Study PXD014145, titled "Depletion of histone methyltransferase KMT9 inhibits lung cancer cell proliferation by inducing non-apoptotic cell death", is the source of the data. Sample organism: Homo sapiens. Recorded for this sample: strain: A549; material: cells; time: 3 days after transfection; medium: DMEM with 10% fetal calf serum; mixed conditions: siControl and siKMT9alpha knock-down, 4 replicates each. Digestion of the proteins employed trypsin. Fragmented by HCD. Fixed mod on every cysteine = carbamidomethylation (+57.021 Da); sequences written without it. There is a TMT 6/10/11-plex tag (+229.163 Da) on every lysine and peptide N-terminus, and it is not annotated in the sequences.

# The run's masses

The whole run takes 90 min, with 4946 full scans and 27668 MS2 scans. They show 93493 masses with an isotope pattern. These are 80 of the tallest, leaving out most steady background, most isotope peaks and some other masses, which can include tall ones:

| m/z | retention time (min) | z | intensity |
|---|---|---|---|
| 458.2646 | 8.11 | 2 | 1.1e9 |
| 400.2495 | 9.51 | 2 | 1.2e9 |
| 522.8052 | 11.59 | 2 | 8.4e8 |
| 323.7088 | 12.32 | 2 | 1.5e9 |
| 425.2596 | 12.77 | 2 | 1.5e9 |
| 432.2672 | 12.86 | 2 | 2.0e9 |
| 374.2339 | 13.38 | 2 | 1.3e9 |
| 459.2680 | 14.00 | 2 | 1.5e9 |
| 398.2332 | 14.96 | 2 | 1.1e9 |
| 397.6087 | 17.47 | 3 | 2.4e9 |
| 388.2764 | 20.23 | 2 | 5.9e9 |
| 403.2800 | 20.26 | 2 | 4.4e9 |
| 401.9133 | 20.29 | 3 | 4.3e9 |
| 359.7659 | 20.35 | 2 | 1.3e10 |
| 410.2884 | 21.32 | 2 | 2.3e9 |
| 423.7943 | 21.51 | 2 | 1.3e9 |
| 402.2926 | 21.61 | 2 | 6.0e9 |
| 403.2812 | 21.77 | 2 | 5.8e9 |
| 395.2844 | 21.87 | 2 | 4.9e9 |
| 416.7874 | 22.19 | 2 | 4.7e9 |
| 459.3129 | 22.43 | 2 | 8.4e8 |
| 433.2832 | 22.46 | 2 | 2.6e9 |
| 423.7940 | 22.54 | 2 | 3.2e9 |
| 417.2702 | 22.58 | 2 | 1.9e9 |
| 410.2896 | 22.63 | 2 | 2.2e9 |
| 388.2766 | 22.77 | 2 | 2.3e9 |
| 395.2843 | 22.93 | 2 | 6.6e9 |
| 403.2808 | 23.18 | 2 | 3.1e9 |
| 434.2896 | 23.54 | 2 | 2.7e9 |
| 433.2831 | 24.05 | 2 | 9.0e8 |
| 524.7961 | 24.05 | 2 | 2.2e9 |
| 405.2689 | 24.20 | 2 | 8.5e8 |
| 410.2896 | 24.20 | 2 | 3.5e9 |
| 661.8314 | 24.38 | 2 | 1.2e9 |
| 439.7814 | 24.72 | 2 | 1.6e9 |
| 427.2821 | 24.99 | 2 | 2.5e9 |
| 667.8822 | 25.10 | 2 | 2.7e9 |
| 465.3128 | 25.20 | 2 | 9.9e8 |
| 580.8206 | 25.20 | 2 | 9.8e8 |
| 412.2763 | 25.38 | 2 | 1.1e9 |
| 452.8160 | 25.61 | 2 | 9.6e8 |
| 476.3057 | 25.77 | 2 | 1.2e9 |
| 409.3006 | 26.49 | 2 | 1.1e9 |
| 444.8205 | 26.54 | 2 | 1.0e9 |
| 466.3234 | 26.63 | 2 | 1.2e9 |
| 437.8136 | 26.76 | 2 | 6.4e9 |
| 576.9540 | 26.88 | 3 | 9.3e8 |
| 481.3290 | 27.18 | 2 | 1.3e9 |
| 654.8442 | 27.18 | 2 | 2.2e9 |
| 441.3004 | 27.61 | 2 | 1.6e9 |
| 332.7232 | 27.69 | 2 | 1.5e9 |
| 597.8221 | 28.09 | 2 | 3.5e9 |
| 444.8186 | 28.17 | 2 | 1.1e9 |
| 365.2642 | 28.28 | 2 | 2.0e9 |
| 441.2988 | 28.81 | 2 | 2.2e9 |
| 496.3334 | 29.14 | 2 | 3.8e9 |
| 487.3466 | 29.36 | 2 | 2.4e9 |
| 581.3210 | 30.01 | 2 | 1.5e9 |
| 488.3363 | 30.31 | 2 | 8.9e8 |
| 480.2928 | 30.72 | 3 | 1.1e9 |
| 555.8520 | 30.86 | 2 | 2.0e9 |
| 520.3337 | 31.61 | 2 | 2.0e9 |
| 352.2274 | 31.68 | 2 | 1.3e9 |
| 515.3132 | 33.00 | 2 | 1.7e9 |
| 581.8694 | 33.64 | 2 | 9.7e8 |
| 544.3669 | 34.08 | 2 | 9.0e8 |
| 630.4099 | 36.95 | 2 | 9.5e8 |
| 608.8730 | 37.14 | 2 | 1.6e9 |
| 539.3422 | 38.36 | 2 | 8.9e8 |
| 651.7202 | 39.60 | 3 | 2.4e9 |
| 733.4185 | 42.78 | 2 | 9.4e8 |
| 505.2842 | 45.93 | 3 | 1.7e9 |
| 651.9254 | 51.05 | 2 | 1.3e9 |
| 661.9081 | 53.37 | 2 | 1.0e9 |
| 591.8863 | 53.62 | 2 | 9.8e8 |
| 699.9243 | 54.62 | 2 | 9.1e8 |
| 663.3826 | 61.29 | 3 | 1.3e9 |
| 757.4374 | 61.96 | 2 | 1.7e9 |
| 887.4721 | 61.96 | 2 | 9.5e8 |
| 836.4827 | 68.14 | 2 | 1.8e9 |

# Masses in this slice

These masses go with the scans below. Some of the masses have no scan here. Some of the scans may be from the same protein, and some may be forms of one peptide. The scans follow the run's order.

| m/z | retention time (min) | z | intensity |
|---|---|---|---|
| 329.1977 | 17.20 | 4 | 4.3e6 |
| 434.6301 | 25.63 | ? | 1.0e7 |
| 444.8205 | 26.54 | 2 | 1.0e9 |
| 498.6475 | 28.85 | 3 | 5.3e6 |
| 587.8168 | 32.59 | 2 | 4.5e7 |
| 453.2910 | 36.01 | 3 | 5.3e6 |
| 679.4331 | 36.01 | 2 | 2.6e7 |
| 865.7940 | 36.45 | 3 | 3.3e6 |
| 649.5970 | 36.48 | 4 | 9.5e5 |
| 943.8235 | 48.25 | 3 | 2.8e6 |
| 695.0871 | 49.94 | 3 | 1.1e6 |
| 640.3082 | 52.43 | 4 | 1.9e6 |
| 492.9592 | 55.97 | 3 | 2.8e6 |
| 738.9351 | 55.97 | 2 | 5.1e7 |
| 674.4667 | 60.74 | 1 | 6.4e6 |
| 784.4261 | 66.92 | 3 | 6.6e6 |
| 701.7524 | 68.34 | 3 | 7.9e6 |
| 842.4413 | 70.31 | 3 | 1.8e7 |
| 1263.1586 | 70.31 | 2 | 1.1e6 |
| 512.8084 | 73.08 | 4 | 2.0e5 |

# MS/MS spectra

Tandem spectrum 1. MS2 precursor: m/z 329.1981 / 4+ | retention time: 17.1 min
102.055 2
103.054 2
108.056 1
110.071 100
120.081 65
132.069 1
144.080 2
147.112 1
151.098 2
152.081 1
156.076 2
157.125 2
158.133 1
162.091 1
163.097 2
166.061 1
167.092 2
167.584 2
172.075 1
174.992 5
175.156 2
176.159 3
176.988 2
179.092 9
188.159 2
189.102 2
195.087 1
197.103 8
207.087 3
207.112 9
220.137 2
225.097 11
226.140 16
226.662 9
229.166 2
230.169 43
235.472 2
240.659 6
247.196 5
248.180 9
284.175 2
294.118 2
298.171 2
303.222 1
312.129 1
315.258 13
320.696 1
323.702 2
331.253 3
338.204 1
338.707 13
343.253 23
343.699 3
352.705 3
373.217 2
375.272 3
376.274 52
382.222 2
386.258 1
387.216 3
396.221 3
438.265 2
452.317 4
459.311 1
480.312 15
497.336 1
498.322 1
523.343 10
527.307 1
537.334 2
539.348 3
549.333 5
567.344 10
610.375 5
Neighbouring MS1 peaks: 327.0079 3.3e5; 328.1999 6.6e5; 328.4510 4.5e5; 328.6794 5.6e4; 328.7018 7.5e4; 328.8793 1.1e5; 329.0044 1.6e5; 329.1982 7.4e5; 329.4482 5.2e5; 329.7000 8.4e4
Fragment annotation: 110.07 Imm-H | 120.08 Imm-F | 376.27 y1 | 230.17 tag ion | 343.25 b1 | 480.31 b2 | 315.26 a1 | 225.10 internal HS | 523.34 y2 | 567.34 b3 | 197.10 internal HS-CO | 240.66 b2++ | 610.38 y3 | 549.33 b3-H2O | 452.32 a2 | 343.70 b4-H2O++ | 539.35 a3 | 352.71 b4++ | 387.22 b5-H2O++ | 207.09 internal HS-H2O | 396.22 b5++ | 284.18 b3++ | 235.47 b4+++ | 294.12 internal SHS-H2O | 312.13 internal SHS
Ranking:
  IHSHSFK | very strong

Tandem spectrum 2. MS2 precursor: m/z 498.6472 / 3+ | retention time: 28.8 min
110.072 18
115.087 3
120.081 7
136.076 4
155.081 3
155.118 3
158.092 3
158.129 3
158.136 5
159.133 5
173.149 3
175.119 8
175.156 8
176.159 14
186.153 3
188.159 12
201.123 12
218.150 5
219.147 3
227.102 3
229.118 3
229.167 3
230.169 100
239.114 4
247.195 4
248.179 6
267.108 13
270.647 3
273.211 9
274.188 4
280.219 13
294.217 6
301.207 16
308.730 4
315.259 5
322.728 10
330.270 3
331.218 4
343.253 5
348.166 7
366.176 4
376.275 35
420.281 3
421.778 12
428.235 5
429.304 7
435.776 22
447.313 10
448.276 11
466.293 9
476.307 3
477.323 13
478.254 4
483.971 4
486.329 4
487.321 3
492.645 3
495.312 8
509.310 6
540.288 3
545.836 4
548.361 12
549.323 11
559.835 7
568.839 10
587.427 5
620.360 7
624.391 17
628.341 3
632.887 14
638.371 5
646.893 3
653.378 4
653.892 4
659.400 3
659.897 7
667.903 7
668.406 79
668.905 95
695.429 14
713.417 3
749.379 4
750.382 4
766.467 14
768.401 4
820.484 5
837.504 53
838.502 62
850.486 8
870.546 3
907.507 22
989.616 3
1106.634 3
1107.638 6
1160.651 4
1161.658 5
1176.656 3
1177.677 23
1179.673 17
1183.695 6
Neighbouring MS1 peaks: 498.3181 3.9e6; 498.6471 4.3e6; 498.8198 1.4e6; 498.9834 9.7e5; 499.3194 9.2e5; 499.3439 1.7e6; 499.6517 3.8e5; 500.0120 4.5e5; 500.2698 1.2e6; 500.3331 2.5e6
Fragment annotation: 230.17 tag ion | 376.28 y1 | 907.51 y6 | 435.78 b4++ | 624.39 y3 | 477.32 y2 | 322.73 b2++ | 850.49 y5 | 120.08 Imm-F | 559.84 b6++ | 509.31 b5++ | 294.22 b1++ | 587.43 b1 | 492.65 precursor-H2O+++ | 870.55 b4
Ranking:
  KGPEFTK | very strong

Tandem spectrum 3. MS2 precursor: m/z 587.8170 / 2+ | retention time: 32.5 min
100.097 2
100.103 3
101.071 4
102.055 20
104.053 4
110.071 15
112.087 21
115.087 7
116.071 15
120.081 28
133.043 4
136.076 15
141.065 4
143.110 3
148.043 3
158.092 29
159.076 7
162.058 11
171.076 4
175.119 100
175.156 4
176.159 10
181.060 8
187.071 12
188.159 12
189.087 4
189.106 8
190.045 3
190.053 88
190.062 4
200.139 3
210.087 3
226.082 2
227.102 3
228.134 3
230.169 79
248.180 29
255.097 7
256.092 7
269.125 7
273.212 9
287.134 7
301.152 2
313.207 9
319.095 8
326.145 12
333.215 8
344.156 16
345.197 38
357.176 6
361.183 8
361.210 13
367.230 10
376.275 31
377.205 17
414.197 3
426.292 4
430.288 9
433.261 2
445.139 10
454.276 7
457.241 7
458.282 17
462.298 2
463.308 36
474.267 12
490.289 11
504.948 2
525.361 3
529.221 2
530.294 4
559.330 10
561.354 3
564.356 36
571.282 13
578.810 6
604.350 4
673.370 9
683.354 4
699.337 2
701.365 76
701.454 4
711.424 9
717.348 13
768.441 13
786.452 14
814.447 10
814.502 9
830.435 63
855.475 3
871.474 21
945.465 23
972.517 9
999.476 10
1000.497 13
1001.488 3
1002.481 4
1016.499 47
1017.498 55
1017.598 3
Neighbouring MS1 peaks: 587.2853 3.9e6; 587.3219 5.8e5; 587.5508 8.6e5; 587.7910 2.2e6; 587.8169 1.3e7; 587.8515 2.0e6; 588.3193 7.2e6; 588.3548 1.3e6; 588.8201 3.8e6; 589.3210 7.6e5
Fragment annotation: 175.12 y1 | 230.17 tag ion | 701.37 b4 | 830.44 y7 | 345.20 b1 | 158.09 y1-NH3 | 112.09 Imm-R-NH3 | 871.47 b6 | 102.06 Imm-E | 458.28 b2 | 344.16 y3-NH3 | 786.45 a5 | 717.35 y6 | 571.28 y5-NH3 | 474.27 y4 | 559.33 a3 | 814.45 b5 | 673.37 a4 | 430.29 a2 | 361.18 y3 | 287.13 y2-NH3 | 457.24 y4-NH3 | 578.81 precursor-H2O++ | 357.18 internal LEN | 683.35 b4-H2O | 414.20 internal ENLG | 699.34 y6-H2O
Ranking:
  DLENLGER | very strong

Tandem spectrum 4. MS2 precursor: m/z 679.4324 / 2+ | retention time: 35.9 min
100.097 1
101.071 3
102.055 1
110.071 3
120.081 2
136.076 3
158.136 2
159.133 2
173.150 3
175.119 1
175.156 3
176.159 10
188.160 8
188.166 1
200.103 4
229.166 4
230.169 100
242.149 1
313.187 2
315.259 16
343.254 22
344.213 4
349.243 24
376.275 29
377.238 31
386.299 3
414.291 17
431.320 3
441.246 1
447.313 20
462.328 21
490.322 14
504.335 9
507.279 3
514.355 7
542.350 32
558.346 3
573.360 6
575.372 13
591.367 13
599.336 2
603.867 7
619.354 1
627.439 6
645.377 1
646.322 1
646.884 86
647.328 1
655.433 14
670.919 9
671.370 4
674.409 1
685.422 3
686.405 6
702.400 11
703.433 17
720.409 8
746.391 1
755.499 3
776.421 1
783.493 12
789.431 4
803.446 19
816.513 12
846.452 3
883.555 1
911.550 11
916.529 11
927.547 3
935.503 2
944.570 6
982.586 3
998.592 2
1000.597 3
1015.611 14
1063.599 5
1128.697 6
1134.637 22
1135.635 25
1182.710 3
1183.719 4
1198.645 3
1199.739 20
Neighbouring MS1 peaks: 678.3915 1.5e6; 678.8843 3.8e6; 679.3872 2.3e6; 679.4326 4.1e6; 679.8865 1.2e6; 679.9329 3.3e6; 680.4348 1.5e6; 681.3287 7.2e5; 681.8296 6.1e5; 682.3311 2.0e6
Fragment annotation: 230.17 tag ion | 542.35 b3 | 376.28 y1 | 343.25 b1 | 447.31 y2 | 703.43 y4 | 414.29 b2 | 315.26 a1 | 655.43 b4 | 1015.61 y7 | 575.37 y3 | 783.49 b5 | 816.51 y5 | 911.55 b6 | 670.92 precursor-NH3++ | 514.36 a3 | 944.57 y6 | 627.44 a4 | 686.41 y4-NH3 | 755.50 a5 | 101.07 Imm-Q | 386.30 a2 | 982.59 b7 | 685.42 y4-H2O | 558.35 y3-NH3 | 927.55 y6-NH3 | 313.19 internal AQI | 998.59 y7-NH3 | 883.56 a6 | 441.25 internal AQIQ
Ranking:
  LAQIQQAK | very strong

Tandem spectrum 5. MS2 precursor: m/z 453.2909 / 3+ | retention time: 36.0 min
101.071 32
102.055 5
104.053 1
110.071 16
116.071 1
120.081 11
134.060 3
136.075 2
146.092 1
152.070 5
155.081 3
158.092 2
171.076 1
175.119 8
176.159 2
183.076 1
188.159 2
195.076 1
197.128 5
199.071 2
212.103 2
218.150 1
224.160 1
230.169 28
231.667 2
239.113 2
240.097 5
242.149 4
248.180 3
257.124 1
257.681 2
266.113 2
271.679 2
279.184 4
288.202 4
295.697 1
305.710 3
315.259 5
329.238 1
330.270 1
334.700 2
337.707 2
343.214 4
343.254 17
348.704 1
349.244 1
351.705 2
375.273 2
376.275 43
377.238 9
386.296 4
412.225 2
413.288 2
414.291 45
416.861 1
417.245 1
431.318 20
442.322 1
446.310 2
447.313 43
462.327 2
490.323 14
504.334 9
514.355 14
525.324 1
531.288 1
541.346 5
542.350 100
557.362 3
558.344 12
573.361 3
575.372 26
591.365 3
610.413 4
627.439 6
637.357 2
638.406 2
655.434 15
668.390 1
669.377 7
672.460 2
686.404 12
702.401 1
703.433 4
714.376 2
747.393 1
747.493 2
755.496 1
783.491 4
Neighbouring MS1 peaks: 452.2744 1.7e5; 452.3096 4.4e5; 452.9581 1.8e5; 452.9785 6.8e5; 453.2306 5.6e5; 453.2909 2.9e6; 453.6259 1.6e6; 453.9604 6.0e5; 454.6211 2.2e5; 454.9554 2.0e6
The same neutral mass as scan 4, in a different charge state and at about the same time. The peaks in common include that scan's b2, b3, b4, b5, y1, y2, y3 and y4.
Fragment annotation: 542.35 b3 | 414.29 b2 | 376.28 y1 | 447.31 y2 | 101.07 Imm-Q | 230.17 tag ion | 575.37 y3 | 343.25 b1 | 655.43 b4 | 514.36 a3 | 686.40 y4-NH3 | 558.34 y3-NH3 | 627.44 a4 | 315.26 a1 | 386.30 a2 | 783.49 b5 | 703.43 y4 | 242.15 internal QI | 557.36 y3-H2O | 638.41 b4-NH3 | 755.50 a5 | 224.16 y2++ | 525.32 b3-NH3 | 257.12 internal QQ
Ranking:
  LAQIQQAK | very strong

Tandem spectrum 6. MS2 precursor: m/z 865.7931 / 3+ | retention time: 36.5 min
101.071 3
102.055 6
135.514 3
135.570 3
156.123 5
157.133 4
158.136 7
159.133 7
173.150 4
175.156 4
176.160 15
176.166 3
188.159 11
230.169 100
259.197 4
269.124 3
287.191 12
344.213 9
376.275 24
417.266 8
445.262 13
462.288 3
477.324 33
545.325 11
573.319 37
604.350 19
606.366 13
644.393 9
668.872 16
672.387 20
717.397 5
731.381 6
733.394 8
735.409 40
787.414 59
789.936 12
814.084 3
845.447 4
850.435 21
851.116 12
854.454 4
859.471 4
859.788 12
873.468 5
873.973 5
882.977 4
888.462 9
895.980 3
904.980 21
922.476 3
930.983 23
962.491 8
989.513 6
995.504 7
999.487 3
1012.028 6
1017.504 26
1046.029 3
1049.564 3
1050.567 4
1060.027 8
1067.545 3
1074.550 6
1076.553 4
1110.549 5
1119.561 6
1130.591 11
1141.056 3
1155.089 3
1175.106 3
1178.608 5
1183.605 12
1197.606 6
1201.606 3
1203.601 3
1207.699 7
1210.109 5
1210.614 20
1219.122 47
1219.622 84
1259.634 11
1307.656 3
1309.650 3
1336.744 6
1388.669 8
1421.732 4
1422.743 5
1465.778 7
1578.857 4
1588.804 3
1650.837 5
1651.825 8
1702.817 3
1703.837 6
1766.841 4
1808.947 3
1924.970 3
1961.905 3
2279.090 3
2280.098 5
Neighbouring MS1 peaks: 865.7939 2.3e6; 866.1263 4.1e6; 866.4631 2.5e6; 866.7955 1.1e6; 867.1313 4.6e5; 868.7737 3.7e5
Fragment annotation: 230.17 tag ion | 787.41 b6 | 735.41 y4 | 573.32 b4 | 477.32 y2 | 1017.50 b8 | 376.28 y1 | 930.98 b13++ | 850.44 y5 | 904.98 y11++ | 672.39 b5 | 604.35 y6++ | 668.87 y7++ | 606.37 y3 | 445.26 b3 | 859.79 precursor-H2O+++ | 789.94 y9++ | 287.19 b1 | 1259.63 b10 | 1130.59 b9 | 545.33 a4 | 644.39 a5 | 888.46 b7 | 344.21 b2 | 1060.03 b15++ | 417.27 a3 | 1388.67 b11 | 962.49 y12++ | 733.39 y8++ | 1207.70 y6 | 995.50 b14++ | 1465.78 y8 | 102.06 Imm-E | 1336.74 y7 | 989.51 a8 | 731.38 internal EEKD | 1012.03 y13++ | 873.97 b12++ isotope | 717.40 y4-H2O | 1110.55 b16++ | 873.47 b12++ | 845.45 y10-H2O++ | 1578.86 y9 | 854.45 y10++ | 259.20 a1 | 895.98 y11-H2O++ | 101.07 Imm-Q | 1067.55 y14-NH3++ | 922.48 b13-NH3++ | 1155.09 y16++ | 1808.95 y11 | 999.49 b8-H2O
Ranking:
  GGTQVDTEIEEKDEETK | very strong

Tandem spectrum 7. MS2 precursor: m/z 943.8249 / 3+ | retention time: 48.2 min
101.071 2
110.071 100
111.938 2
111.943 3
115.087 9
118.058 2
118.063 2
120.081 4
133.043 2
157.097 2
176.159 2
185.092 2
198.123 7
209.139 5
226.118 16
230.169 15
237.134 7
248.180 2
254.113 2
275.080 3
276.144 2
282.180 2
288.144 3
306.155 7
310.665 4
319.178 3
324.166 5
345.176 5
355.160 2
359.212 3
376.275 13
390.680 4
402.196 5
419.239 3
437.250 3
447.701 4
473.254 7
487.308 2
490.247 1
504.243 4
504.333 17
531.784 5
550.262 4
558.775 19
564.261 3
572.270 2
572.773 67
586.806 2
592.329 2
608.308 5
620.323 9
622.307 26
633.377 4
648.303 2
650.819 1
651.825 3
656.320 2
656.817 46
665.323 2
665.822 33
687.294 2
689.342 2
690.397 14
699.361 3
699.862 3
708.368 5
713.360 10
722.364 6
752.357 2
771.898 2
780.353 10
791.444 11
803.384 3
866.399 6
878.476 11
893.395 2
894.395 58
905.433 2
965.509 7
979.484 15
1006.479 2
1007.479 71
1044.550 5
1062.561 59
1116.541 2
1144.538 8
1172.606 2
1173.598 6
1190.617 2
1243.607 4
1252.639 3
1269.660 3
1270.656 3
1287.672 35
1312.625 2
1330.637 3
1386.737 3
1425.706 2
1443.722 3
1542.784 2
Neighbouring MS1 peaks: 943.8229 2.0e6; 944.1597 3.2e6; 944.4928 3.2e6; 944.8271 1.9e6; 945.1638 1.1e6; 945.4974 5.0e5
Fragment annotation: 110.07 Imm-H | 1007.48 b6 | 572.77 b7++ | 1062.56 y8 | 894.40 b5 | 656.82 b9-H2O++ | 1287.67 y10 | 665.82 b9++ | 622.31 b8++ | 504.33 y2 | 226.12 internal PQ | 979.48 a6 | 230.17 tag ion | 690.40 y4 | 376.28 y1 | 878.48 y6 | 791.44 y5 | 780.35 b4 | 713.36 b10-H2O++ | 620.32 b3 | 1144.54 b7 | 237.13 internal HV | 965.51 y7 | 198.12 internal PQ-CO | 473.25 b2 | 306.16 internal HVS-H2O | 866.40 a5 | 1173.60 y9-NH3 | 722.36 b10++ | 531.78 y8++ | 324.17 internal HVS | 1044.55 y8-H2O | 209.14 internal HV-CO | 120.08 Imm-F | 1243.61 b8 | 633.38 y3 | 1330.64 b9 | 564.26 b7-NH3++ | 1270.66 y10-NH3 | 437.25 internal IHVS | 275.08 internal CN | 1269.66 y10-H2O | 359.21 b1 | 1386.74 y11 | 1443.72 b10 | 586.81 y9-H2O++ | 1116.54 a7 | 1542.78 b11 | 133.04 Imm-C(cam) | 592.33 a3 | 771.90 b11++ | 752.36 a4 | 157.10 internal PS-CO | 1172.61 y9-H2O | 487.31 y2-NH3 | 185.09 internal PS | 101.07 Imm-Q | 1312.63 b9-H2O | 1425.71 b10-H2O | 1190.62 y9
Ranking:
  ENFCNIHVSLVPQPSSTGEQK | very strong

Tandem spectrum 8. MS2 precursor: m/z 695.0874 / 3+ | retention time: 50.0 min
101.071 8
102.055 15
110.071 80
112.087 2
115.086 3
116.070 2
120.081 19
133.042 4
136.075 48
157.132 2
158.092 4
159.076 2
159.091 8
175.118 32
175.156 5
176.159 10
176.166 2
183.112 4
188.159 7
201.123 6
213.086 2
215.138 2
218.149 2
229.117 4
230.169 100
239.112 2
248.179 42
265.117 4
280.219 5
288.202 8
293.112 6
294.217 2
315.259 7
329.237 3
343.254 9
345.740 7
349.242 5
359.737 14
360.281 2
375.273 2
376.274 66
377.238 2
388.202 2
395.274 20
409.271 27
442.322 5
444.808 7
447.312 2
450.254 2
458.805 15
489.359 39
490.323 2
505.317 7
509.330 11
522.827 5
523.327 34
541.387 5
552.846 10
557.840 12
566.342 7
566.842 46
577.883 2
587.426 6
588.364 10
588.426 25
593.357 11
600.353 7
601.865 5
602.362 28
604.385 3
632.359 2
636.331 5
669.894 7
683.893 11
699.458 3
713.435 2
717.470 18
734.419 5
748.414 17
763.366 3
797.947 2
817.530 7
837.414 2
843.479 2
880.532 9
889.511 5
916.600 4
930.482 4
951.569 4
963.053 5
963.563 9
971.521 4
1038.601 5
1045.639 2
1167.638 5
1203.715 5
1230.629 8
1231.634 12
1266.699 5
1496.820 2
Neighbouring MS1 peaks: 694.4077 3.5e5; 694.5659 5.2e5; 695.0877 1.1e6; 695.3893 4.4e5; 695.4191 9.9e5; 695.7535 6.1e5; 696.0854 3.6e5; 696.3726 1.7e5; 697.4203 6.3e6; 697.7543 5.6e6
Fragment annotation: 230.17 tag ion | 376.27 y1 | 136.08 Imm-Y | 566.84 b6++ | 489.36 y2 | 523.33 b5++ | 602.36 b7++ | 409.27 b3++ | 588.43 y3 | 717.47 y4 | 748.41 b9++ | 458.81 b4++ | 102.06 Imm-E | 359.74 b2++ | 557.84 b6-H2O++ | 593.36 b7-H2O++ | 683.89 b8++ | 880.53 y5 | 817.53 b3 | 587.43 b1 | 293.11 internal YE | 201.12 internal VE-CO | 1167.64 y8 | 1038.60 y7 | 1203.72 b7 | 951.57 y6 | 916.60 b4 | 229.12 internal VE | 265.12 internal YE-CO | 699.46 y4-H2O | 1045.64 b5 | 294.22 b1++ | 159.08 internal SA | 797.95 b10++ | 1496.82 y11
Ranking:
  KMVVESAYEVIK | very strong

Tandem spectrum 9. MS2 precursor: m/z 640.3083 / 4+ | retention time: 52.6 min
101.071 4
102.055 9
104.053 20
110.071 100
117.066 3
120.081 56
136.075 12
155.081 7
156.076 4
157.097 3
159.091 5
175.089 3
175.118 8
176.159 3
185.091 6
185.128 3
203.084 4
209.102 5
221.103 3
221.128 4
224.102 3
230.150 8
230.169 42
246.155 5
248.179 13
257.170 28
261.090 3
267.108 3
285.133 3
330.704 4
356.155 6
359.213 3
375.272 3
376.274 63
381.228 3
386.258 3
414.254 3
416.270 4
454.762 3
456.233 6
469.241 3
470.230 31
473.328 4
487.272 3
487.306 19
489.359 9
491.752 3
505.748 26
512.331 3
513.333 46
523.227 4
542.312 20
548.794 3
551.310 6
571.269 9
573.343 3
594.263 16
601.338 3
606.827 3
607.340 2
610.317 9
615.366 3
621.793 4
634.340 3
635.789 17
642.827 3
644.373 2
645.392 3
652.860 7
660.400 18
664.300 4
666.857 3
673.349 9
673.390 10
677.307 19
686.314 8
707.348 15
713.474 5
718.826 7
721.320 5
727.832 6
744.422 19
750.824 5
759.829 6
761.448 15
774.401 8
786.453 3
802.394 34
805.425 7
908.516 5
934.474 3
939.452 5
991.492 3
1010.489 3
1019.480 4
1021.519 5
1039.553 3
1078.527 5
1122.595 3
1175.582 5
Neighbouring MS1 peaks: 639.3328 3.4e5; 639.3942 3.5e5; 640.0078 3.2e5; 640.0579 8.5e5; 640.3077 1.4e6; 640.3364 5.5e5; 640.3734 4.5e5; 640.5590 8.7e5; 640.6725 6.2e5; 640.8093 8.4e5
Fragment annotation: none made
Ranking: unassigned

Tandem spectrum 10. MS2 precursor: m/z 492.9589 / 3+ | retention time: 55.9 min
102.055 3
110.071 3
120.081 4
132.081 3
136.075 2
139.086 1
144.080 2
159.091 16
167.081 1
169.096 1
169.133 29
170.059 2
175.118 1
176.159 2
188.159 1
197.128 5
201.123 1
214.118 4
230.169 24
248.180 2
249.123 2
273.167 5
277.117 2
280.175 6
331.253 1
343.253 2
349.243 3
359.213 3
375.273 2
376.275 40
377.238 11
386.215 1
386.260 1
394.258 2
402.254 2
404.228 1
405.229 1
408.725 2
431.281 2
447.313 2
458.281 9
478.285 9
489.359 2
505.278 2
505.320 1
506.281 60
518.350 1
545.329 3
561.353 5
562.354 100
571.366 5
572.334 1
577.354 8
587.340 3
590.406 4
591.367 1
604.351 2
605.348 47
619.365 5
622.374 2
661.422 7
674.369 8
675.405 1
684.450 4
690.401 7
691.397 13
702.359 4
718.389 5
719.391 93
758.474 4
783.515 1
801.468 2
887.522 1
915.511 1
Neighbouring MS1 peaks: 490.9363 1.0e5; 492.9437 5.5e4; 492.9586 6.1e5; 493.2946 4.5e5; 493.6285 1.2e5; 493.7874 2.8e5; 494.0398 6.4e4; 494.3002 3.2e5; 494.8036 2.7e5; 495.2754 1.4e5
Fragment annotation: 562.35 y2 | 719.39 b4 | 506.28 b2 | 605.35 b3 | 376.28 y1 | 169.13 internal PV-CO | 230.17 tag ion | 159.09 Imm-W | 691.40 a4 | 377.24 b1 | 478.29 a2 | 577.35 a3 | 661.42 y3 | 273.17 y2-NH3++ | 197.13 internal PV | 758.47 y4 | 214.12 internal VN | 120.08 Imm-F | 702.36 b4-NH3 | 102.06 Imm-E | 349.24 a1 | 545.33 y2-NH3 | 587.34 b3-H2O | 915.51 b6 | 887.52 a6
Ranking:
  FEVNPVWK | very strong

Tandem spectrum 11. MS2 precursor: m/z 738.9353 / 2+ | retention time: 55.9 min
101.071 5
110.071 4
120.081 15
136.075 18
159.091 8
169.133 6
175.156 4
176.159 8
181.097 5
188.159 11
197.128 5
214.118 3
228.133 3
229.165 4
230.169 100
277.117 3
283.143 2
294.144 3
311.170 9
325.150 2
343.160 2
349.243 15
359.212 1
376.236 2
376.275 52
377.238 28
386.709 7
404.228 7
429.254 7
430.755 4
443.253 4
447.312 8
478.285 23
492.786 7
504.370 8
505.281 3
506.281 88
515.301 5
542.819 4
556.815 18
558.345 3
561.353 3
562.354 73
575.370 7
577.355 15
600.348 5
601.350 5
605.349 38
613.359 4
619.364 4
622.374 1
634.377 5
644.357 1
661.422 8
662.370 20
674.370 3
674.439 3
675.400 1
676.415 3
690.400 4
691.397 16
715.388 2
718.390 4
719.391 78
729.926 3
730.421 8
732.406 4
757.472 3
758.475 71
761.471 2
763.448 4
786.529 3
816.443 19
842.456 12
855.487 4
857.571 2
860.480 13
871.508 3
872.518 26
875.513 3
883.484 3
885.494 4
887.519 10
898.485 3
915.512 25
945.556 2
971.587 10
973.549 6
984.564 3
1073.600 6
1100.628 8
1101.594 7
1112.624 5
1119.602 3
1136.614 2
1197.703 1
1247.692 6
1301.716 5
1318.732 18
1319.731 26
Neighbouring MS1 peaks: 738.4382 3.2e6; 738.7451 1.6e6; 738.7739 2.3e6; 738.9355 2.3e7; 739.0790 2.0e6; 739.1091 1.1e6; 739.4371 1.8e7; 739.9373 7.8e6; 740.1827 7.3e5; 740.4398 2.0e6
Same neutral mass as scan 10, in a different charge state and at about the same time. Recurring here: that scan's b2, b3, b4, b6, y1, y2, y3 and y4.
Fragment annotation: 230.17 tag ion | 506.28 b2 | 719.39 b4 | 562.35 y2 | 758.48 y4 | 376.28 y1 | 605.35 b3 | 377.24 b1 | 872.52 y5 | 915.51 b6 | 478.29 a2 | 816.44 b5 | 691.40 a4 | 349.24 a1 | 577.36 a3 | 120.08 Imm-F | 887.52 a6 | 971.59 y6 | 311.17 internal VNP | 1100.63 y7 | 159.09 Imm-W | 661.42 y3 | 730.42 precursor-NH3++ | 1101.59 b7 | 1073.60 a7 | 169.13 internal PV-CO | 197.13 internal PV | 855.49 y5-NH3 | 898.49 b6-NH3 | 729.93 precursor-H2O++ | 214.12 internal VN | 343.16 internal EVN | 325.15 internal EVN-H2O
Ranking:
  FEVNPVWK | very strong

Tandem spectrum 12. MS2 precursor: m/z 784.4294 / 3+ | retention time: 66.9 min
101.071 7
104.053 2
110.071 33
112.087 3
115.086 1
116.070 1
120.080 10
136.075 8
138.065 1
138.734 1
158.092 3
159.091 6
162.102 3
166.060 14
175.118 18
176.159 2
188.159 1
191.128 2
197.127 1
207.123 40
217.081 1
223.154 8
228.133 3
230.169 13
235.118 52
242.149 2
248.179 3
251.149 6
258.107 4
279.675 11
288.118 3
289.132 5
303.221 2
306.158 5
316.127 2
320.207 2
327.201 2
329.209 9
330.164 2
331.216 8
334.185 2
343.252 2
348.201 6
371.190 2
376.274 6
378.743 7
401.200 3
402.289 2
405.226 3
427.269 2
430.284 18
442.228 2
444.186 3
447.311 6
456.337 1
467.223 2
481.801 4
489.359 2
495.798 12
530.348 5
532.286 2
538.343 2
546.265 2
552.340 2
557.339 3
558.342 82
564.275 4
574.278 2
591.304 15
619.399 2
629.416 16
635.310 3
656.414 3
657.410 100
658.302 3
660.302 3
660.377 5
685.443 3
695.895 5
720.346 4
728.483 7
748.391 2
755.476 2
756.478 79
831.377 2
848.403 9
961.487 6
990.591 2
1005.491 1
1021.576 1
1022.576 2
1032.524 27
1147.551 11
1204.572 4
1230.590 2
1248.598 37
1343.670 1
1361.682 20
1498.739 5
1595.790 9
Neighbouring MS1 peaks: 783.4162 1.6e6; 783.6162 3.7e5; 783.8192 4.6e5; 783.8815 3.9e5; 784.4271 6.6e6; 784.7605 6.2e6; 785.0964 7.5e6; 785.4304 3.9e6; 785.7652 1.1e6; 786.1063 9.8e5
Fragment annotation: 657.41 b4 | 558.34 b3 | 756.48 b5 | 235.12 internal PH | 207.12 internal PH-CO | 1248.60 y10 | 110.07 Imm-H | 1032.52 y8 | 1361.68 y11 | 430.28 b2 | 175.12 y1 | 629.42 a4 | 591.30 y4 | 230.17 tag ion | 495.80 b7++ | 1147.55 y9 | 1595.79 y13 | 848.40 y6 | 223.15 internal HI-CO | 331.22 b1 | 101.07 Imm-Q | 728.48 a5 | 961.49 y7 | 251.15 internal HI | 348.20 internal PHI | 159.09 Imm-W | 1498.74 y12 | 660.38 b10++ | 306.16 y2 | 289.13 y2-NH3 | 530.35 a3 | 695.90 b11++ | 258.11 internal QE | 720.35 y5 | 564.28 internal PHITD | 288.12 internal TDA | 228.13 internal VQ | 401.20 internal ITDA | 635.31 internal PHITDA | 405.23 y3 | 158.09 y1-NH3 | 444.19 internal QEW | 112.09 Imm-R-NH3 | 990.59 b7 | 334.19 internal VPH | 574.28 y9++ | 442.23 internal AIQE | 831.38 y6-NH3 | 402.29 a2 | 467.22 internal HITD | 1230.59 y10-H2O | 552.34 b8++ | 316.13 internal EW | 371.19 internal IQE | 242.15 internal IQ | 104.05 Imm-M | 330.16 internal ITD | 303.22 a1 | 327.20 internal VQV | 1343.67 y11-H2O | 197.13 internal VP | 217.08 internal TD
Ranking:
  TVQVVPHITDAIQEWVMR | very strong

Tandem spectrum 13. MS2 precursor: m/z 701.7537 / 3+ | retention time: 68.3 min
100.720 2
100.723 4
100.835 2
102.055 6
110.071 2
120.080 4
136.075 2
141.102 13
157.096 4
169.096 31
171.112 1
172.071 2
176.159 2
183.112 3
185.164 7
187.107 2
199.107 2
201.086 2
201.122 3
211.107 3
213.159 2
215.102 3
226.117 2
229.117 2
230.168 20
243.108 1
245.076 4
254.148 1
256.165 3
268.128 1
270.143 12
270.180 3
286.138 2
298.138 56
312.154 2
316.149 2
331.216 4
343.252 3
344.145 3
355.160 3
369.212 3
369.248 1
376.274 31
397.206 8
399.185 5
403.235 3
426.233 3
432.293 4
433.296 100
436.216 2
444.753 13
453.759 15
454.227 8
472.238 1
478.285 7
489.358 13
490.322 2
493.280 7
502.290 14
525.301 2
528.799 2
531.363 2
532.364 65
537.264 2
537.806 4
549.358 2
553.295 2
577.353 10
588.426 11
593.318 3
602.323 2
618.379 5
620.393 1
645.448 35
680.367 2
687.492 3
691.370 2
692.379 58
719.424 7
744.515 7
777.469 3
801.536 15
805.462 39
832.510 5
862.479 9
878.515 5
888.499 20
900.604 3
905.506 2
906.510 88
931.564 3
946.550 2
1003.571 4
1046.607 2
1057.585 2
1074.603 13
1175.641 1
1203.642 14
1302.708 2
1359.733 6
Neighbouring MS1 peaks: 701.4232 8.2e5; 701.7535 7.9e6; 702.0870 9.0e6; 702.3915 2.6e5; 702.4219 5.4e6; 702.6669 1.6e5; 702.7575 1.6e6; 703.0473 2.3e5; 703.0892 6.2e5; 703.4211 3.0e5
Fragment annotation: none made
Ranking: unknown

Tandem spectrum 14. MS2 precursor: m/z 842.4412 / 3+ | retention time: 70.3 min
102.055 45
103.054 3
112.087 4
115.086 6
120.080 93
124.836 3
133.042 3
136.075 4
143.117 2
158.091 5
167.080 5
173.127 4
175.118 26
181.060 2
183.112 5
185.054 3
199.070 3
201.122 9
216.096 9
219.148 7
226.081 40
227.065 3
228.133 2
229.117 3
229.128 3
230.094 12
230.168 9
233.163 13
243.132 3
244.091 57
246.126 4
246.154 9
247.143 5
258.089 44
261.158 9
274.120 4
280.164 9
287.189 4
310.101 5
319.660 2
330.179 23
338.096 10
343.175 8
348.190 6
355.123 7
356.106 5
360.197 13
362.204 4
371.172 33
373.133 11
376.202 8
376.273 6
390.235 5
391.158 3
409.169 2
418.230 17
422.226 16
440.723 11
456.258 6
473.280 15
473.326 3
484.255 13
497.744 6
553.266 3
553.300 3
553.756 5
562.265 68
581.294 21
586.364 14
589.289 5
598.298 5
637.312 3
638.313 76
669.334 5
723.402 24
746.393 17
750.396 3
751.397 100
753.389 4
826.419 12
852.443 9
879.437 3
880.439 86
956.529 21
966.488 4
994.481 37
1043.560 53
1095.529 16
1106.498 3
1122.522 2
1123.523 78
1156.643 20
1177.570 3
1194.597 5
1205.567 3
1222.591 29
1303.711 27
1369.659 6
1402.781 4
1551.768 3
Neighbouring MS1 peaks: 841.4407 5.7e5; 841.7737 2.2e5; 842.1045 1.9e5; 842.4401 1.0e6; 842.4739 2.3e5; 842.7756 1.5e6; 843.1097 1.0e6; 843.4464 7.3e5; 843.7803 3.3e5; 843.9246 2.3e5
Fragment annotation: 751.40 b5 | 120.08 Imm-F | 880.44 b6 | 1123.52 b8 | 638.31 b4 | 244.09 internal EN | 1043.56 y9 | 102.06 Imm-E | 258.09 internal PC | 226.08 internal EN-H2O | 994.48 b7 | 371.17 internal LPC | 1222.59 b9 | 1303.71 y11 | 175.12 y1 | 723.40 a5 | 330.18 internal FLS-H2O | 956.53 y8 | 581.29 b3 | 1156.64 y10 | 418.23 b2 | 746.39 y6 | 422.23 y7++ | 1095.53 a8 | 473.28 y4 | 586.36 y5 | 233.16 internal FL-CO | 360.20 y3 | 484.26 internal LPCI | 826.42 y7-NH3 | 230.09 internal PC-CO | 373.13 internal ENE | 216.10 internal EN-CO | 230.17 tag ion | 246.15 y2 | 201.12 internal LS | 261.16 internal FL | 852.44 a6 | 355.12 internal ENE-H2O | 219.15 internal VF-CO | 1369.66 b10 | 456.26 y4-NH3 | 348.19 internal FLS | 598.30 internal PCILN | 158.09 y1-NH3 | 1194.60 a9 | 390.24 a2 | 669.33 internal PCILNA | 183.11 internal LS-H2O | 247.14 internal VF | 173.13 internal LS-CO | 1402.78 y12 | 246.13 internal CI-CO | 287.19 b1 | 274.12 internal CI | 966.49 a7 | 112.09 Imm-R-NH3 | 136.08 Imm-Y | 133.04 Imm-C(cam) | 229.13 y2-NH3 | 1205.57 b9-NH3 | 1106.50 b8-NH3 | 243.13 internal IE | 229.12 internal EV | 1551.77 b12-H2O | 553.30 a3 | 879.44 y15-NH3++ | 228.13 internal LN
Ranking:
  GMYGIENEVFLSLPCILNAR | very strong

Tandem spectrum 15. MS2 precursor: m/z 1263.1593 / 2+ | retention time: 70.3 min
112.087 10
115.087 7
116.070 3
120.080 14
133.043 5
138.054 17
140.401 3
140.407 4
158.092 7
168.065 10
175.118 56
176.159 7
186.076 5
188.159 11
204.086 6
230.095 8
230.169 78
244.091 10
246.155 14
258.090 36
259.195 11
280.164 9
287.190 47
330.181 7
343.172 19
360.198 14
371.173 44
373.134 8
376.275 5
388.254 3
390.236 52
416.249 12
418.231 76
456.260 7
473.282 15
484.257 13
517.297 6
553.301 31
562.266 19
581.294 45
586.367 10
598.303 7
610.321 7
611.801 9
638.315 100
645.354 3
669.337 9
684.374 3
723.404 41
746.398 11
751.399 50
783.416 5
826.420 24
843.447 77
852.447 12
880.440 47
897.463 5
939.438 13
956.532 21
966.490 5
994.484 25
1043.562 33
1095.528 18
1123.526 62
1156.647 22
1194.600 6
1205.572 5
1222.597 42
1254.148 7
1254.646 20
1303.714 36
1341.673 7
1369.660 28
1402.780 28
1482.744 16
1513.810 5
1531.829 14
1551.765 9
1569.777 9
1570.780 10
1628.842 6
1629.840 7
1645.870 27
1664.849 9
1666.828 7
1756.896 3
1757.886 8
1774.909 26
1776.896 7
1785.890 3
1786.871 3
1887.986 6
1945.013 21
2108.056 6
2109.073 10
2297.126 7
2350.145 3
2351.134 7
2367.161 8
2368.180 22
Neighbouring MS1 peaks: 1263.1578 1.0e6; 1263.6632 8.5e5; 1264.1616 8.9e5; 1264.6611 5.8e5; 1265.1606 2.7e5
The same neutral mass as scan 14, at another charge and at about the same time. Recurring here: scan 14's y4, y5, y6, y8, y9, y10, y11 and y12.
Fragment annotation: 638.32 b4 | 230.17 tag ion | 843.45 y7 | 418.23 b2 | 1123.53 b8 | 175.12 y1 | 390.24 a2 | 751.40 b5 | 880.44 b6 | 287.19 b1 | 581.29 b3 | 371.17 internal LPC | 1222.60 b9 | 723.40 a5 | 1303.71 y11 | 258.09 internal PC | 1043.56 y9 | 553.30 a3 | 1402.78 y12 | 1369.66 b10 | 1645.87 y14 | 1774.91 y15 | 994.48 b7 | 826.42 y7-NH3 | 1156.65 y10 | 956.53 y8 | 1945.01 y17 | 1254.65 precursor-NH3++ | 343.17 y3-NH3 | 1095.53 a8 | 1482.74 b11 | 473.28 y4 | 246.16 y2 | 1531.83 y13 | 360.20 y3 | 120.08 Imm-F | 484.26 internal LPCI | 852.45 a6 | 746.40 y6 | 259.20 a1 | 1570.78 b12 isotope | 586.37 y5 | 112.09 Imm-R-NH3 | 244.09 internal EN | 1551.77 b12-H2O | 669.34 internal PCILNA | 1664.85 b13-H2O | 1569.78 b12 | 1757.89 y15-NH3 | 230.10 internal PC-CO | 373.13 internal ENE | 610.32 a4 | 456.26 y4-NH3 | 158.09 y1-NH3 | 1254.15 precursor-H2O++ | 1341.67 a10 | 598.30 internal PCILN | 1629.84 y14-NH3 isotope | 1887.99 y16 | 1194.60 a9 | 1628.84 y14-NH3 | 966.49 a7 | 1513.81 y13-H2O | 1205.57 b9-NH3 | 133.04 Imm-C(cam) | 1756.90 y15-H2O
Ranking:
  GMYGIENEVFLSLPCILNAR | very strong

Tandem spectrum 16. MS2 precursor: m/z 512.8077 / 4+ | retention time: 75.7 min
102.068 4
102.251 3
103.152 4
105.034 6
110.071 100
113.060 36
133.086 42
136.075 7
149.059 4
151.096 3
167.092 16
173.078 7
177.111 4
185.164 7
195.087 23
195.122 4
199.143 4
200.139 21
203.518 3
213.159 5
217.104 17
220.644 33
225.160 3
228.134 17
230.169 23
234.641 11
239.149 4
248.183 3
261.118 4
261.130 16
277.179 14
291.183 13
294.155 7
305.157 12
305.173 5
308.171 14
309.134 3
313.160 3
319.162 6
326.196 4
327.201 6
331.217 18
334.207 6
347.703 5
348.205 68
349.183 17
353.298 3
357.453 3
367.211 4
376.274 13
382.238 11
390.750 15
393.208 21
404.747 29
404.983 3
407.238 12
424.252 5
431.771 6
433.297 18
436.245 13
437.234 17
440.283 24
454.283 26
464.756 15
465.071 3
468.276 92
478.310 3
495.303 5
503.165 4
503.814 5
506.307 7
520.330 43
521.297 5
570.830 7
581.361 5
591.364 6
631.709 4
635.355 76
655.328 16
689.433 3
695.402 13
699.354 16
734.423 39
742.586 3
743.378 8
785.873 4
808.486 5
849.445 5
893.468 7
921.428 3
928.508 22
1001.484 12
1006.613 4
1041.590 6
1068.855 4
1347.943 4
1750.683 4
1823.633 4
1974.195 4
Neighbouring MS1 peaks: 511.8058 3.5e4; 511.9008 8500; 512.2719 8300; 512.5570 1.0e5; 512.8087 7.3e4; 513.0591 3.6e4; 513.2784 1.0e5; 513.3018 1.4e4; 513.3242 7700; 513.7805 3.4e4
Fragment annotation: none made
Ranking: no peptide assigned

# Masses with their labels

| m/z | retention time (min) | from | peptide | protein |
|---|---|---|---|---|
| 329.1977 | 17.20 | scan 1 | IHSHSFK | FNDC3A |
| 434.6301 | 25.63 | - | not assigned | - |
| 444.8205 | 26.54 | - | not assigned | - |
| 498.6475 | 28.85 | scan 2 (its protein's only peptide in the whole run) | KGPEFTK | RPRD1A (rests on one peptide) |
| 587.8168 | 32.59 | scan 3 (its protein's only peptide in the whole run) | DLENLGER | MRPS6 (rests on one peptide) |
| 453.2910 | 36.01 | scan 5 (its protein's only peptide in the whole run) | LAQIQQAK | STAU1 (or a close relative) (rests on one peptide) |
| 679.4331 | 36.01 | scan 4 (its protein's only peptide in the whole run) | LAQIQQAK | STAU1 (or a close relative) (rests on one peptide) |
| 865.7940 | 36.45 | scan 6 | GGTQVDTEIEEKDEETK | FNDC3A |
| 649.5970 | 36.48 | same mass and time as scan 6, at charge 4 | GGTQVDTEIEEKDEETK | FNDC3A |
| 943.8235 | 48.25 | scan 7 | ENFCNIHVSLVPQPSSTGEQK | CTPS1 |
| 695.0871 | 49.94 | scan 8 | KMVVESAYEVIK | LDHB |
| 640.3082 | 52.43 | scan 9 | not assigned | - |
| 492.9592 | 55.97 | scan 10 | FEVNPVWK | CTPS1 |
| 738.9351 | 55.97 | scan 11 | FEVNPVWK | CTPS1 |
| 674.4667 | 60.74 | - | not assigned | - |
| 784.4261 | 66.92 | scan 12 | TVQVVPHITDAIQEWVMR | CTPS1 |
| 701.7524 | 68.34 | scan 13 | not assigned | - |
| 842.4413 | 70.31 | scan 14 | GMYGIENEVFLSLPCILNAR | LDHB |
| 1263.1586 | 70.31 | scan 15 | GMYGIENEVFLSLPCILNAR | LDHB |
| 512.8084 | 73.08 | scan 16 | not assigned | - |

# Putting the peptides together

- Scans 1 and 6: 2 peptides of Fibronectin type-III domain-containing protein 3A (FNDC3A, Q9Y2H6). These scans cover residues 244-260 and 576-582 of its 1198 residues.
- Scans 7, 10, 11 and 12: 3 peptides of CTP synthase 1 (CTPS1, P17812). These scans cover residues 110-127, 173-193 and 482-489 of its 591 residues.
- Scans 8, 14 and 15: 2 peptides of L-lactate dehydrogenase B chain (LDHB, P07195). These scans cover residues 233-244 and 280-299 of its 334 residues.